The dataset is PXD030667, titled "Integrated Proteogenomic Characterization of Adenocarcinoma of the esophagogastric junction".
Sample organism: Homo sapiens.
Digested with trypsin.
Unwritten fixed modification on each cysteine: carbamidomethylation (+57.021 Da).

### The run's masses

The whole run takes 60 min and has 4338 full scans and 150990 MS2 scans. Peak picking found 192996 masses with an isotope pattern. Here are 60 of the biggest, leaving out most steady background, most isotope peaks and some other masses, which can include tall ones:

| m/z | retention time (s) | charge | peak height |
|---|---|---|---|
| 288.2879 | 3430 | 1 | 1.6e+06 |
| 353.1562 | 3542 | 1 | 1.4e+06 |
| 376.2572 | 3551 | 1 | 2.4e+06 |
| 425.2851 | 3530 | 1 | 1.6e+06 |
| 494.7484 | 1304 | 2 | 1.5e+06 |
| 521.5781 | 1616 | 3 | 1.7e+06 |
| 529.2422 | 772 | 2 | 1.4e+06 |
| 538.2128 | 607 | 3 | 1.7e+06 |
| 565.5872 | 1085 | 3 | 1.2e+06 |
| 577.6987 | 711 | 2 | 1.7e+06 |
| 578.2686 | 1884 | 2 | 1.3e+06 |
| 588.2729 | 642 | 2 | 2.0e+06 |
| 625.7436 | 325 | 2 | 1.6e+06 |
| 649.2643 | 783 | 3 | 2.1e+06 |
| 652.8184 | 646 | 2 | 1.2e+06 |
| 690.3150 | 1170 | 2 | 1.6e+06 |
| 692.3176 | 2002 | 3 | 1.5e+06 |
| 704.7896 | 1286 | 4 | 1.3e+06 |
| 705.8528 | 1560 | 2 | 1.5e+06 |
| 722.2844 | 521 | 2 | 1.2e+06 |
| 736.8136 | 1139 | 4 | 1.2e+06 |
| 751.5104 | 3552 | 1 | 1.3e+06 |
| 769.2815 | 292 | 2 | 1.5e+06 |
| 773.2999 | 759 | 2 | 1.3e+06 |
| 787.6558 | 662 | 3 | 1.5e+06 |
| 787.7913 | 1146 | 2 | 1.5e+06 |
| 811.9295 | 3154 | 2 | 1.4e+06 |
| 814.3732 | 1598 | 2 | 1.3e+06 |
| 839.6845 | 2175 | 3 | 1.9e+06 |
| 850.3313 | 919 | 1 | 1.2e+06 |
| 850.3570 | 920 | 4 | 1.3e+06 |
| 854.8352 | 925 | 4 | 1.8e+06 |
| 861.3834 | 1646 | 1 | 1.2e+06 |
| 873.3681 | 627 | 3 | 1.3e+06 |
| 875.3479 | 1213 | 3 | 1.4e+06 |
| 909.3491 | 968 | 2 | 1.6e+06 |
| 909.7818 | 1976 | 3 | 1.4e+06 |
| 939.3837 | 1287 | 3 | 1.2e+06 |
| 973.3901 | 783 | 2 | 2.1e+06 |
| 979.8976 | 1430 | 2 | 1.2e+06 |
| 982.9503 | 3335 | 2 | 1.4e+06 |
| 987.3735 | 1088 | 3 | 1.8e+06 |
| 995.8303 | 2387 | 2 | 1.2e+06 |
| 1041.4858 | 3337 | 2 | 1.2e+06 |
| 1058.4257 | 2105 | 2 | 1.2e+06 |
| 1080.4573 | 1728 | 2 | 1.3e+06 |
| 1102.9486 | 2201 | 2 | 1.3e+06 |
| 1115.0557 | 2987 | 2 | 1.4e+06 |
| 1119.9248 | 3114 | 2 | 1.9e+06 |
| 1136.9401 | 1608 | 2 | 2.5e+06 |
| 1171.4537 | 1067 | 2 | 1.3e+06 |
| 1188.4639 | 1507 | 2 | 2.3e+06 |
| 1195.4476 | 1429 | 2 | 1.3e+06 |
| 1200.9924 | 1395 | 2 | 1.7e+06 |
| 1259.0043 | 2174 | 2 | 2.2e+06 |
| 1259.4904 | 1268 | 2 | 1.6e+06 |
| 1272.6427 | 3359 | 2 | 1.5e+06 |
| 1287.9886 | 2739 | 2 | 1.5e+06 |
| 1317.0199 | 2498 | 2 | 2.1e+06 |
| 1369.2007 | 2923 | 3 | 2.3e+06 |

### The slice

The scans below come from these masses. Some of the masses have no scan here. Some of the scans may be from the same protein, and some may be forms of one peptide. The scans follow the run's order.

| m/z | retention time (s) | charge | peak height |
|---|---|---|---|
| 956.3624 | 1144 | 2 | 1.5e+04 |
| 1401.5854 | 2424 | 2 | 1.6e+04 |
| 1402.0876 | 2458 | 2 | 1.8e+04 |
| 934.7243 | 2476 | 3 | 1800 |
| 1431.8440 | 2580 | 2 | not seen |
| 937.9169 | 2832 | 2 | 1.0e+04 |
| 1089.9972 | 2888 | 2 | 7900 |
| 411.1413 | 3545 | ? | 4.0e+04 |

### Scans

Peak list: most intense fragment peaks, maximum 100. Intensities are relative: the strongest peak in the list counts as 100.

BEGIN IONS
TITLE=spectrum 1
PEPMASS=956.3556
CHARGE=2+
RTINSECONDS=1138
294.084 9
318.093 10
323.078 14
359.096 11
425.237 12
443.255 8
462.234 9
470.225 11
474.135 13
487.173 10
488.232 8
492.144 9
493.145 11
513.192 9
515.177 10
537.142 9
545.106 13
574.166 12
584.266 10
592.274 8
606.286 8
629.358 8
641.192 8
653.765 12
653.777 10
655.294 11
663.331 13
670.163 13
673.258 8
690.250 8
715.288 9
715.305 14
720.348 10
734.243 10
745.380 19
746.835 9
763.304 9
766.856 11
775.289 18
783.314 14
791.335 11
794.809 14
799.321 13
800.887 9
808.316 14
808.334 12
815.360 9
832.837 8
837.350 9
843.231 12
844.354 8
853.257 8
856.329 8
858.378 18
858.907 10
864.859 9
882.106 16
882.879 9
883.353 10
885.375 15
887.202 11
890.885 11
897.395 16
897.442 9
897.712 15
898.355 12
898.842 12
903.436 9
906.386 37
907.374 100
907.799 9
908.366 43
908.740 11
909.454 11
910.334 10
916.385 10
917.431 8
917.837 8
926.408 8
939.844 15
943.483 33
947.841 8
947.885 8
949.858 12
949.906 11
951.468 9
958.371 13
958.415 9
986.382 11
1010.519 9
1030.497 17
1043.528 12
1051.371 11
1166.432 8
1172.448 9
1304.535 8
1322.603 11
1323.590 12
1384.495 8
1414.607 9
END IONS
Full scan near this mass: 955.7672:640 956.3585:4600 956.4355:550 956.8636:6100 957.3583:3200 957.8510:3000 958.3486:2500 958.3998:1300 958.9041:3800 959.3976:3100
Rank 1: unidentified

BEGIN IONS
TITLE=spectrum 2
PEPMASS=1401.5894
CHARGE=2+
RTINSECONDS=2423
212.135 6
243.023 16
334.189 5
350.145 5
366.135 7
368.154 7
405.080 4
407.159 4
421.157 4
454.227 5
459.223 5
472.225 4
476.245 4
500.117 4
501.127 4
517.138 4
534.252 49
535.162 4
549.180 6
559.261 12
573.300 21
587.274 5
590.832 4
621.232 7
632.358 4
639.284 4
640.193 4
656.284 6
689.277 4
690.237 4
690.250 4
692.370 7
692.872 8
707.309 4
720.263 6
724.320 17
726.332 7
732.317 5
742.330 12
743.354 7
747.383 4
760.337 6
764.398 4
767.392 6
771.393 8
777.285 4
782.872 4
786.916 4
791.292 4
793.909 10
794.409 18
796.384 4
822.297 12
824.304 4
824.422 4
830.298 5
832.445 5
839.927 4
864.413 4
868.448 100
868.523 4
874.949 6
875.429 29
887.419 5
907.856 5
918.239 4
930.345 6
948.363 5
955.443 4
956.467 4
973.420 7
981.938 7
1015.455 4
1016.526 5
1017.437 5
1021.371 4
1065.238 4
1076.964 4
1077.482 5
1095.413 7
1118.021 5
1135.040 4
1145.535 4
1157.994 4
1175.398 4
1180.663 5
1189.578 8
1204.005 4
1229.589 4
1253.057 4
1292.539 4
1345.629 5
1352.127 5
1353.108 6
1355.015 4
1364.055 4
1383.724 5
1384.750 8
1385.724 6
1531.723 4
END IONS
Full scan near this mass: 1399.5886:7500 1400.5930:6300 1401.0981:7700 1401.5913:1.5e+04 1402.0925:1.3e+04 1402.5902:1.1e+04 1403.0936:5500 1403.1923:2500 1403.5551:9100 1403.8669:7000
Rank 1: NSPSSSLS(+79.97)PGSGGTDSDSSFPPTPTAER
Confidence in the match: doubtful
Competing matches: NS(+79.97)PSSSLSPGSGGTDSDSSFPPTPTAER - doubtful; NSPS(+79.97)SSLSPGSGGTDSDSSFPPTPTAER - doubtful; NSPSSS(+79.97)LSPGSGGTDSDSSFPPTPTAER - doubtful
The peaks do not settle the modification site.
Ions assigned for the leading candidate: 868.45 = y8, 573.30 = y5, 742.33 = b8-H3PO4, 822.30 = b8-H2O, 1189.58 = y11, 771.39 = y7, 973.42 = y20-NH3²⁺, 981.94 = y20²⁺, 368.15 = b4-H2O, 656.28 = b7-NH3, 459.22 = y4-NH3, 476.25 = y4, 1292.54 = y26-NH3²⁺

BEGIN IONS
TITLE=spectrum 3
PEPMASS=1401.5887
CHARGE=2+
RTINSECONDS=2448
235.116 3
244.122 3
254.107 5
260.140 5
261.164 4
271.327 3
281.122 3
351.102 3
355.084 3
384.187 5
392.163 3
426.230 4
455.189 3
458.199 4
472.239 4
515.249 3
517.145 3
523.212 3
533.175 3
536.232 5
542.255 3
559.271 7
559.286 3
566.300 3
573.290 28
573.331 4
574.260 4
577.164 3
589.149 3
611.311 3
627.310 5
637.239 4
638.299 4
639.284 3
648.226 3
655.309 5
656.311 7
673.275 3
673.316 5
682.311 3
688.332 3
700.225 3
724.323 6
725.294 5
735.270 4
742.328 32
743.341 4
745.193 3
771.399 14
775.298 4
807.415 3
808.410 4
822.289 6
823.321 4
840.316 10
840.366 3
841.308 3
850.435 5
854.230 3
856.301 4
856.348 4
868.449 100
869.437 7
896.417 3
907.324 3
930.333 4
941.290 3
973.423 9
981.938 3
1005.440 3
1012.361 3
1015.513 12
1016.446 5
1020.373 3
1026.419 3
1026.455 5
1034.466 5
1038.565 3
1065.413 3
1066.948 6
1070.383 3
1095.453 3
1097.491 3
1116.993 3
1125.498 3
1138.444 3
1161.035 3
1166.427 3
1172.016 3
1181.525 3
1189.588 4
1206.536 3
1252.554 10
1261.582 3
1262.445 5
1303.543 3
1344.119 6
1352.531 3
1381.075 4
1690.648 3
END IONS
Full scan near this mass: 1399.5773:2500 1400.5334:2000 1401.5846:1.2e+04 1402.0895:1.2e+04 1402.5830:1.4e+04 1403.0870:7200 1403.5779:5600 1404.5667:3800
Rank 1: NSPSSSLS(+79.97)PGSGGTDSDSSFPPTPTAER
Confidence in the match: leaning
Competing matches: NS(+79.97)PSSSLSPGSGGTDSDSSFPPTPTAER - doubtful
The peaks do not settle the modification site.
Ions assigned for the leading candidate: 868.45 = y8, 742.33 = b8-H3PO4, 573.29 = y5, 771.40 = y7, 1015.51 = y9, 840.32 = b8, 973.42 = y20-NH3²⁺, 822.29 = b8-H2O, 673.32 = b7, 1016.45 = y21-H3PO4²⁺, 850.44 = y8-H2O, 655.31 = b7-H2O, 1189.59 = y11, 472.24 = int PSSSL, 455.19 = b5-H2O, 981.94 = y20²⁺, 1097.49 = b13-H3PO4, 281.12 = b3-H2O, 896.42 = b10-H3PO4, 1138.44 = b12

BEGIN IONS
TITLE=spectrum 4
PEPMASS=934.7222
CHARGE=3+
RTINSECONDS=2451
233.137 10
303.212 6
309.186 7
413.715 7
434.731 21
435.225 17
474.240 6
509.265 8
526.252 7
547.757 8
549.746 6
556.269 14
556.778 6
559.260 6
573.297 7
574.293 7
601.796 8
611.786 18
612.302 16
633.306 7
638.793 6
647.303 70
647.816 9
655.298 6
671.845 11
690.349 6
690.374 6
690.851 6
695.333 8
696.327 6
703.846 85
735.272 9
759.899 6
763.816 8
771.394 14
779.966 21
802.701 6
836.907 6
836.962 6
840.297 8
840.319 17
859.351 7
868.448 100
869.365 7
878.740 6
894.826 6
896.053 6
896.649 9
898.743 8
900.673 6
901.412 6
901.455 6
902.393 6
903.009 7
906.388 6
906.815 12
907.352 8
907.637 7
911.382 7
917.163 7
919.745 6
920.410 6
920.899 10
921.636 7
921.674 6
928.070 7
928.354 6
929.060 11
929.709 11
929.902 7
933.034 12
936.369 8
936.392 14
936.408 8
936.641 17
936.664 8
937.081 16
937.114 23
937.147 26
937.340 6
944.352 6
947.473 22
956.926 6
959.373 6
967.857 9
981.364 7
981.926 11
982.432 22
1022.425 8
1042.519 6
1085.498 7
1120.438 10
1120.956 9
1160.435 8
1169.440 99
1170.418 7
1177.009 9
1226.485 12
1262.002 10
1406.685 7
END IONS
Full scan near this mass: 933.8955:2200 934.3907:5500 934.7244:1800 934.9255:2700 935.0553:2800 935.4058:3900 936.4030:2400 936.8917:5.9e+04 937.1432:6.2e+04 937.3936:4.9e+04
Rank 1: NS(+79.97)PSSSLSPGSGGTDSDSSFPPTPTAER
Confidence in the match: doubtful
Competing matches: NSPSS(+79.97)SLSPGSGGTDSDSSFPPTPTAER - doubtful; NSPS(+79.97)SSLSPGSGGTDSDSSFPPTPTAER - doubtful; NSPSSS(+79.97)LSPGSGGTDSDSSFPPTPTAER - doubtful
The peaks do not settle the modification site.
Ions assigned for the leading candidate: 868.45 = y8, 982.43 = y20²⁺ iso1, 434.73 = y8²⁺, 840.32 = b8, 556.27 = y5-NH3, 771.39 = y7, 981.93 = y20²⁺, 929.06 = prec-NH3³⁺, 1120.44 = b12-H2O, 735.27 = b7-H2O, 573.30 = y5, 655.30 = b7-H3PO4, 696.33 = y13²⁺

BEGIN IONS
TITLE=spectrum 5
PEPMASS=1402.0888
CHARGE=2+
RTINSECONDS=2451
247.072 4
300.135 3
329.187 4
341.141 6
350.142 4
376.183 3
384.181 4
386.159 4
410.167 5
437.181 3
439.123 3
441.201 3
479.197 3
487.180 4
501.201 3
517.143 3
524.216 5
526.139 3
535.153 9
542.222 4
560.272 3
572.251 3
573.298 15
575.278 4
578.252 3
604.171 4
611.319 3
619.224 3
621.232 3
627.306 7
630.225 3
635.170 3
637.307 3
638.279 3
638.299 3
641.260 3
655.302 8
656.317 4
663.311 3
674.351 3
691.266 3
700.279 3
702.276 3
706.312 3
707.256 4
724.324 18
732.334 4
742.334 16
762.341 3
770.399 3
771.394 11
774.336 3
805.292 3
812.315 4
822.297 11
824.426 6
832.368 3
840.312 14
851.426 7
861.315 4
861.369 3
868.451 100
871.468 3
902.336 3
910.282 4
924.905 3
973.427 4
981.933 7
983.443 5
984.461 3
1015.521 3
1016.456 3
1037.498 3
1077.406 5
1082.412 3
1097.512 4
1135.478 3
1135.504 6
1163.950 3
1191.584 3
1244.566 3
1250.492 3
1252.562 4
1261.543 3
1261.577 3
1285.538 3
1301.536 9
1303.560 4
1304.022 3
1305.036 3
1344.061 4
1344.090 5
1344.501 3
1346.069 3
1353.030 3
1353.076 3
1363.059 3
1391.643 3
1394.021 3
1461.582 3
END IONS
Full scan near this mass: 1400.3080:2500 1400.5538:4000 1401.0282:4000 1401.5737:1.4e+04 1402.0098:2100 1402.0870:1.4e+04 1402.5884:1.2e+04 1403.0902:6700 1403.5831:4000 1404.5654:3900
Rank 1: NS(+79.97)PSSSLSPGSGGTDSDSSFPPTPTAER selected as M+1
Confidence in the match: doubtful
Competing matches: NSPSSSLS(+79.97)PGSGGTDSDSSFPPTPTAER selected as M+1 - doubtful; NSPSS(+79.97)SLSPGSGGTDSDSSFPPTPTAER selected as M+1 - doubtful; NSPSSS(+79.97)LSPGSGGTDSDSSFPPTPTAER selected as M+1 - doubtful
The peaks do not settle the modification site.
Ions assigned for the leading candidate: 868.45 = y8, 742.33 = b8-H3PO4, 573.30 = y5, 840.31 = b8, 771.39 = y7, 822.30 = b8-H2O, 535.15 = b5-H2O, 655.30 = b7-H3PO4, 851.43 = y8-NH3, 981.93 = y20²⁺, 983.44 = b11-H3PO4, 812.32 = a8, 973.43 = y20-NH3²⁺, 1252.56 = y26-NH3²⁺, 542.22 = b6-H3PO4, 674.35 = y6, 1016.46 = y21-H2O²⁺, 1391.64 = y13, 439.12 = int S(+79.97)PSS, 1015.52 = y9, 924.91 = y19-NH3²⁺

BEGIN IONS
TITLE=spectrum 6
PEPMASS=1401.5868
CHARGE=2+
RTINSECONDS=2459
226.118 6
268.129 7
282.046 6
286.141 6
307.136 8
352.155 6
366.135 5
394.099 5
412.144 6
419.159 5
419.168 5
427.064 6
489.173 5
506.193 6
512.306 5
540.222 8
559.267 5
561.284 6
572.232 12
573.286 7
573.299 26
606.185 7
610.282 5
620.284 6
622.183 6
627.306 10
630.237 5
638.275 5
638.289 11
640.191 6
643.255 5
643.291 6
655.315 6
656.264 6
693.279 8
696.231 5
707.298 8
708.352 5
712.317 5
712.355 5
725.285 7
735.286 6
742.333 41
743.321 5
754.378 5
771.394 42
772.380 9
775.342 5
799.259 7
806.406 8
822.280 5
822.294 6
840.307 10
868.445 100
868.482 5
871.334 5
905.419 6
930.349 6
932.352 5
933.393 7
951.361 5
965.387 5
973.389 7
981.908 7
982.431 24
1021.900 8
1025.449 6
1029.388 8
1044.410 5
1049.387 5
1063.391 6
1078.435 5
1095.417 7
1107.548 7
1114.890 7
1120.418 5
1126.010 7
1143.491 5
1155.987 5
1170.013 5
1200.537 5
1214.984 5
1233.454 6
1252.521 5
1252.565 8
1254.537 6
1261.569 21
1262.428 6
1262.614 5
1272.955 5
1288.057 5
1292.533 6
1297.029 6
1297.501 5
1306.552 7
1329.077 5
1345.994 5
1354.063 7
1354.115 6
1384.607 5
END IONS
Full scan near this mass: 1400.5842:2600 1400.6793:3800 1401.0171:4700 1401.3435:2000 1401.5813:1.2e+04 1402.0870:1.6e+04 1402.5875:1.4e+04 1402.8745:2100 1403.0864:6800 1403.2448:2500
Rank 1: NS(+79.97)PSSSLSPGSGGTDSDSSFPPTPTAER
Confidence in the match: leaning
Competing matches: NSPS(+79.97)SSLSPGSGGTDSDSSFPPTPTAER - doubtful; NSPSSS(+79.97)LSPGSGGTDSDSSFPPTPTAER - doubtful
The peaks do not settle the modification site.
Ions assigned for the leading candidate: 868.45 = y8, 771.39 = y7, 742.33 = b8-H3PO4, 573.30 = y5, 840.31 = b8, 282.05 = b2, 622.18 = b6-H2O, 640.19 = b6, 822.29 = b8-H2O, 1025.45 = y21²⁺, 1063.39 = b11-H2O, 1120.42 = b12-H2O, 559.27 = int PSSSLS

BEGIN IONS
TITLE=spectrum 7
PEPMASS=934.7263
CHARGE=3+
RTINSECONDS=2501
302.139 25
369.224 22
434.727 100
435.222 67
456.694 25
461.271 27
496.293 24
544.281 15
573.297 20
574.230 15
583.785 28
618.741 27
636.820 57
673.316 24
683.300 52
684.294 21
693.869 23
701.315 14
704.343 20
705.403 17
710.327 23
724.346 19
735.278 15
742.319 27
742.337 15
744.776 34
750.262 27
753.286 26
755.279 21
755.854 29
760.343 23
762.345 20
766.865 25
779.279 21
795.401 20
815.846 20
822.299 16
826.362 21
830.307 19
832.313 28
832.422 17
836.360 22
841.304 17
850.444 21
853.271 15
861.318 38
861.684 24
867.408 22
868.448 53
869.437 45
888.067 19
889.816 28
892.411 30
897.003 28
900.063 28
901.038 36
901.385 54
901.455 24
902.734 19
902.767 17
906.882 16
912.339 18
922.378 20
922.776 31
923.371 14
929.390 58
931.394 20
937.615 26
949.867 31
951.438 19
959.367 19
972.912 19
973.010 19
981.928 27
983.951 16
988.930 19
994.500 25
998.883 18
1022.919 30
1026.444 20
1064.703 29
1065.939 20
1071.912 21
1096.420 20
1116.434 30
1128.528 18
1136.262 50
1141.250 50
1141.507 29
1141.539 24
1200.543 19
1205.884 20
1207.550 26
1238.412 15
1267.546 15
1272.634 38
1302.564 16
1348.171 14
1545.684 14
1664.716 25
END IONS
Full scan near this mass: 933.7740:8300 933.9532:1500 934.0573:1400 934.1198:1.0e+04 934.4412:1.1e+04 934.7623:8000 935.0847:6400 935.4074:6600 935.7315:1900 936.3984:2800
Rank 1: NS(+79.97)PSSSLSPGSGGTDSDSSFPPTPTAER
Confidence in the match: doubtful
Competing matches: NSPSS(+79.97)SLSPGSGGTDSDSSFPPTPTAER - doubtful; NSPSSSLS(+79.97)PGSGGTDSDSSFPPTPTAER - doubtful; NSPS(+79.97)SSLSPGSGGTDSDSSFPPTPTAER - doubtful
The peaks do not settle the modification site.
Ions assigned for the leading candidate: 434.73 = y8²⁺, 868.45 = y8, 981.93 = y20²⁺, 753.29 = b7, 1664.72 = y16, 850.44 = y8-H2O, 573.30 = y5, 972.91 = y20-H2O²⁺, 822.30 = b8-H2O, 735.28 = b7-H2O, 742.34 = b8-H3PO4

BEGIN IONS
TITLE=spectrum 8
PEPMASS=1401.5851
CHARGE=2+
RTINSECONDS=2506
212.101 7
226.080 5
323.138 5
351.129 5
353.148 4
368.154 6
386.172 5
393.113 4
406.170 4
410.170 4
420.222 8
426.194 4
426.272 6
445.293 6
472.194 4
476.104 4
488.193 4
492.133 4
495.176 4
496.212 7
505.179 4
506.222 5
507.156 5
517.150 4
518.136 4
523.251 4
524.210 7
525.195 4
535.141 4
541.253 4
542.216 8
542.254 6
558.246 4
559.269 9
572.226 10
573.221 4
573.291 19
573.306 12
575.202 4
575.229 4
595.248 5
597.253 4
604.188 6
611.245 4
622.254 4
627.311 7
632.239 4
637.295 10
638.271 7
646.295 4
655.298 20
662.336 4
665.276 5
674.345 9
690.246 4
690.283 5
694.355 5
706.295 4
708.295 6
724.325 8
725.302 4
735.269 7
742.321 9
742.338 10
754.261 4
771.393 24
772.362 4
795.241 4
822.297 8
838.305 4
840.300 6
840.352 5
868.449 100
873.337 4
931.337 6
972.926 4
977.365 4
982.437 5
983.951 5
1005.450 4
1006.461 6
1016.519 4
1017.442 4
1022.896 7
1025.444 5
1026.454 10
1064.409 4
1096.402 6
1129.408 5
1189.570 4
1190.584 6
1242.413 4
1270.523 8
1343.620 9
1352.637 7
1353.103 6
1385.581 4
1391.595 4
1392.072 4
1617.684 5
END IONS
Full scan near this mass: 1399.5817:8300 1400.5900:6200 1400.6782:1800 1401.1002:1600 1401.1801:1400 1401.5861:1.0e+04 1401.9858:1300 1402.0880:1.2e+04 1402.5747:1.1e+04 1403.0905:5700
Rank 1: NS(+79.97)PSSSLSPGSGGTDSDSSFPPTPTAER
Confidence in the match: doubtful
Competing matches: NSPSSS(+79.97)LSPGSGGTDSDSSFPPTPTAER - doubtful; NSPSS(+79.97)SLSPGSGGTDSDSSFPPTPTAER - doubtful; NSPS(+79.97)SSLSPGSGGTDSDSSFPPTPTAER - doubtful
The peaks do not settle the modification site.
Ions assigned for the leading candidate: 868.45 = y8, 771.39 = y7, 655.30 = b7-H3PO4, 573.31 = y5, 742.34 = b8-H3PO4, 674.35 = y6, 559.27 = int PSSSLS, 542.22 = b6-H3PO4, 822.30 = b8-H2O, 735.27 = b7-H2O, 368.15 = b4-H3PO4, 840.30 = b8, 1025.44 = y21²⁺, 1189.57 = y11, 1064.41 = b11-NH3, 535.14 = b5-H2O, 977.37 = b10-NH3, 972.93 = y20-H2O²⁺

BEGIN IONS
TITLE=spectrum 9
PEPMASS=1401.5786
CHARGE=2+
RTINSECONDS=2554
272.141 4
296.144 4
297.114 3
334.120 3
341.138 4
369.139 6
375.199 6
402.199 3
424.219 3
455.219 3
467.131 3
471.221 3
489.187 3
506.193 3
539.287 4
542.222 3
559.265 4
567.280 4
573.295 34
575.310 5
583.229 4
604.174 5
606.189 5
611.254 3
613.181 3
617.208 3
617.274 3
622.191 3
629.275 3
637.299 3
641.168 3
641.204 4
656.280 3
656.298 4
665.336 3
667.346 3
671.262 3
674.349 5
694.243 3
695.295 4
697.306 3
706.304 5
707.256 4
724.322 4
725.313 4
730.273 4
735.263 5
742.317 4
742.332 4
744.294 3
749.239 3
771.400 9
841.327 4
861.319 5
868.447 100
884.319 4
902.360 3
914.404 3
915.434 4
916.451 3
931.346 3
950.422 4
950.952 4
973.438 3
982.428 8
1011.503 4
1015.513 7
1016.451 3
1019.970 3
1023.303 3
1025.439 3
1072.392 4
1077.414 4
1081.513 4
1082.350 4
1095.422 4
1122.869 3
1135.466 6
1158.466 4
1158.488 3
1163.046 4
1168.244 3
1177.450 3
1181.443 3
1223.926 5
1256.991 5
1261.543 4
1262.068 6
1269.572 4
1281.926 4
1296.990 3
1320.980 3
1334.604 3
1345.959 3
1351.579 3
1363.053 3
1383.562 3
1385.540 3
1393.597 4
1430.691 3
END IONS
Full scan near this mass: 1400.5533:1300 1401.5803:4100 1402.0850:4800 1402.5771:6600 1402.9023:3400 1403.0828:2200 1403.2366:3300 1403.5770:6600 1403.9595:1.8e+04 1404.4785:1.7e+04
Rank 1: NSPSSSLSPGSGGTDSDS(+79.97)SFPPTPTAER
Confidence in the match: doubtful
Competing matches: NSPSSSLSPGSGGTDS(+79.97)DSSFPPTPTAER - doubtful; NSPSSSLS(+79.97)PGSGGTDSDSSFPPTPTAER - doubtful; NSPSSSLSPGSGGTDSDSS(+79.97)FPPTPTAER - doubtful
The peaks do not settle the modification site.
Ions assigned for the leading candidate: 868.45 = y8, 573.30 = y5, 771.40 = y7, 1015.51 = y9, 375.20 = y3, 369.14 = b4-NH3, 674.35 = y6, 1269.57 = y11, 742.33 = b8-H2O, 1016.45 = y21-H3PO4²⁺, 914.40 = b10, 542.22 = b6-H2O, 656.28 = b7-NH3

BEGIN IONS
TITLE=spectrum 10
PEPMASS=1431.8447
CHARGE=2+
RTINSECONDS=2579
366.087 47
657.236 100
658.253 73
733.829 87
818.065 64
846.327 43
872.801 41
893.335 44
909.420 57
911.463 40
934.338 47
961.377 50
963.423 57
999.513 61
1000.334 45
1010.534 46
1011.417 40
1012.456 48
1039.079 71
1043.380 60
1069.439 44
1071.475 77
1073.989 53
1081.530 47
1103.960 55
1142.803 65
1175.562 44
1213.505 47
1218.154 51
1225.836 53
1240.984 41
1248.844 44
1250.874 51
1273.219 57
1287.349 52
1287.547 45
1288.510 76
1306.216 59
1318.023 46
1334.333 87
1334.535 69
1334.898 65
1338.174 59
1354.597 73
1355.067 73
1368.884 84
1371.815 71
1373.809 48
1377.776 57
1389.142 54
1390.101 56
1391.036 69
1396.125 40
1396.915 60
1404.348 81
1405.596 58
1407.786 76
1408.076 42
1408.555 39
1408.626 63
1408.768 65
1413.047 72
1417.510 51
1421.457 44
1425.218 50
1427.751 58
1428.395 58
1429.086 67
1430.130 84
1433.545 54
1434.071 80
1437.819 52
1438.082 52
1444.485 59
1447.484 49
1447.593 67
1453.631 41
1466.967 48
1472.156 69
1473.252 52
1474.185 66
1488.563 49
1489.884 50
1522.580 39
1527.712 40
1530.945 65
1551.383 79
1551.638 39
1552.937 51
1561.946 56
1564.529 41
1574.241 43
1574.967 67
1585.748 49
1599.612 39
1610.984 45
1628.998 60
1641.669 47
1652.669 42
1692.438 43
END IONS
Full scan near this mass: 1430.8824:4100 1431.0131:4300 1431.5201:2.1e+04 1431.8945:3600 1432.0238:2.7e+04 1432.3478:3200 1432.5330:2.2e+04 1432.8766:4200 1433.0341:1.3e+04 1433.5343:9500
Rank 1: no reliable match

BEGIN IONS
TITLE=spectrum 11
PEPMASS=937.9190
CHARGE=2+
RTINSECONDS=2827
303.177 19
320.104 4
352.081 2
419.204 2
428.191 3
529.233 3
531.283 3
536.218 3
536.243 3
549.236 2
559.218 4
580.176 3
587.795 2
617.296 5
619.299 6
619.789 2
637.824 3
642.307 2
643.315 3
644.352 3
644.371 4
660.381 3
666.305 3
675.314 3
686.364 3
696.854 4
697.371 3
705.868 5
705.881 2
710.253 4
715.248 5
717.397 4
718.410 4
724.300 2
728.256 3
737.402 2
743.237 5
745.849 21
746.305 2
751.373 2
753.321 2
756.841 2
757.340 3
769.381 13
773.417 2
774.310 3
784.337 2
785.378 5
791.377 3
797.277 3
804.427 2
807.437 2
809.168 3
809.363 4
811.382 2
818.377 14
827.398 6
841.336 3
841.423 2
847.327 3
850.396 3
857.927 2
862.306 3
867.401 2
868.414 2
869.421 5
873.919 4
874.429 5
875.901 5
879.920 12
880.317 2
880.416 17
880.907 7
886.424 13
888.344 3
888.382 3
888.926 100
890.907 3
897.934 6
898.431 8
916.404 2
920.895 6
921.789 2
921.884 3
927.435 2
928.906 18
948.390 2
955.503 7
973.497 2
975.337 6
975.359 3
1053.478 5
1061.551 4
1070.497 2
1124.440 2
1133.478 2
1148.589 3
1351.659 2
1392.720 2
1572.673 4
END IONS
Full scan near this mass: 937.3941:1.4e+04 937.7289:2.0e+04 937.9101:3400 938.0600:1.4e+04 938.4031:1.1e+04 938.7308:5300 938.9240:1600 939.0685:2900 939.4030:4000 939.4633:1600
Rank 1: DRSS(+79.97)TTSTWELLDQR
Confidence in the match: tentative
Competing matches: DRS(+79.97)STTSTWELLDQR - doubtful; DRSST(+79.97)TSTWELLDQR - doubtful; DRSSTT(+79.97)STWELLDQR - doubtful
The peaks do not settle the modification site.
Ions assigned for the leading candidate: 888.93 = prec-H3PO4²⁺, 303.18 = y2, 928.91 = prec-H2O²⁺, 880.42 = y14²⁺, 818.38 = b8-H3PO4, 644.37 = y5, 1572.67 = b13, 710.25 = b6-H2O, 529.23 = b5-H3PO4, 531.28 = y4, 428.19 = b4-H3PO4, 797.28 = b7-H2O, 728.26 = b6, 773.42 = y6, 1133.48 = b10-H3PO4

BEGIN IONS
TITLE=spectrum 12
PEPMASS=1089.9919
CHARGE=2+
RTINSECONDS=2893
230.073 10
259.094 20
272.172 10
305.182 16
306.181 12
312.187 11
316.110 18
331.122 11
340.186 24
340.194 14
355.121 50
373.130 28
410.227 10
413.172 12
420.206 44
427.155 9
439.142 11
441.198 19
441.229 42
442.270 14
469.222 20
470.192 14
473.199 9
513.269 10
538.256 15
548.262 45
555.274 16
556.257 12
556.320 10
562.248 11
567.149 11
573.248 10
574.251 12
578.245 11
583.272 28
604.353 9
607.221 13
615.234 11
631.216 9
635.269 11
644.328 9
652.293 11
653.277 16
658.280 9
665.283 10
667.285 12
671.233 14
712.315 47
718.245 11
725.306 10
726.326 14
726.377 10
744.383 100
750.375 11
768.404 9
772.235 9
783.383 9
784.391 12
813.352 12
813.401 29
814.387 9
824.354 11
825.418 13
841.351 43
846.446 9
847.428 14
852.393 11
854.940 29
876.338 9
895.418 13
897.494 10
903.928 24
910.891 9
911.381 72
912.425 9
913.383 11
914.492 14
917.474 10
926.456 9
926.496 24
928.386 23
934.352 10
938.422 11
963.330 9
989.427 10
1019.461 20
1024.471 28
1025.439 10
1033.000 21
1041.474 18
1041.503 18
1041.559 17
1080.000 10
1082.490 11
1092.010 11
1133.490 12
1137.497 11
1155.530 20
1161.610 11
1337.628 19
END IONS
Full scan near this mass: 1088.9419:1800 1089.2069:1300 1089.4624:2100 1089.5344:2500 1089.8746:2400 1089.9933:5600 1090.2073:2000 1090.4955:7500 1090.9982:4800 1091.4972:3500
Rank 1: GGEEPIEESNILS(+79.97)PVQDGTK
Confidence in the match: confident
Ions assigned: 744.38 = y7, 911.38 = y8, 355.12 = b4-H2O, 712.32 = b7, 548.26 = y5, 420.21 = y4, 841.35 = b8, 813.40 = y8-H3PO4, 854.94 = y16-H3PO4²⁺, 1024.47 = y9, 373.13 = b4, 583.27 = b6, 903.93 = y16²⁺, 926.50 = y9-H3PO4, 340.19 = int EPI, 928.39 = b9, 1155.53 = b11, 259.09 = int EE, 1337.63 = b13-H3PO4, 305.18 = y3, 555.27 = a6, 470.19 = b5, 895.42 = y16-NH3²⁺, 556.26 = int PIEES, 1137.50 = b11-H2O, 331.12 = int ESN, 726.38 = y7-H2O

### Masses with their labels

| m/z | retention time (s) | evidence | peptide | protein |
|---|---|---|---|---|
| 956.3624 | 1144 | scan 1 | unlabelled | - |
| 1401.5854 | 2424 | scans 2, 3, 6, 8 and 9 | NSPSSSLS(+79.97)PGSGGTDSDSSFPPTPTAER (site uncertain) | CLMN |
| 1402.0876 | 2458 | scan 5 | NS(+79.97)PSSSLSPGSGGTDSDSSFPPTPTAER selected as M+1 (site uncertain) | CLMN |
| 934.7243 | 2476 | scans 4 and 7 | NS(+79.97)PSSSLSPGSGGTDSDSSFPPTPTAER (only a guess) | CLMN, if the peptide is right |
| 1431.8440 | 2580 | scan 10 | unlabelled | - |
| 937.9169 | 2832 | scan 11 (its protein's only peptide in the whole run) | DRSS(+79.97)TTSTWELLDQR (site uncertain) | CARS2 (rests on one peptide) |
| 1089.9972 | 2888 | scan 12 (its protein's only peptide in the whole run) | GGEEPIEESNILS(+79.97)PVQDGTK | ITPR2 (rests on one peptide) |
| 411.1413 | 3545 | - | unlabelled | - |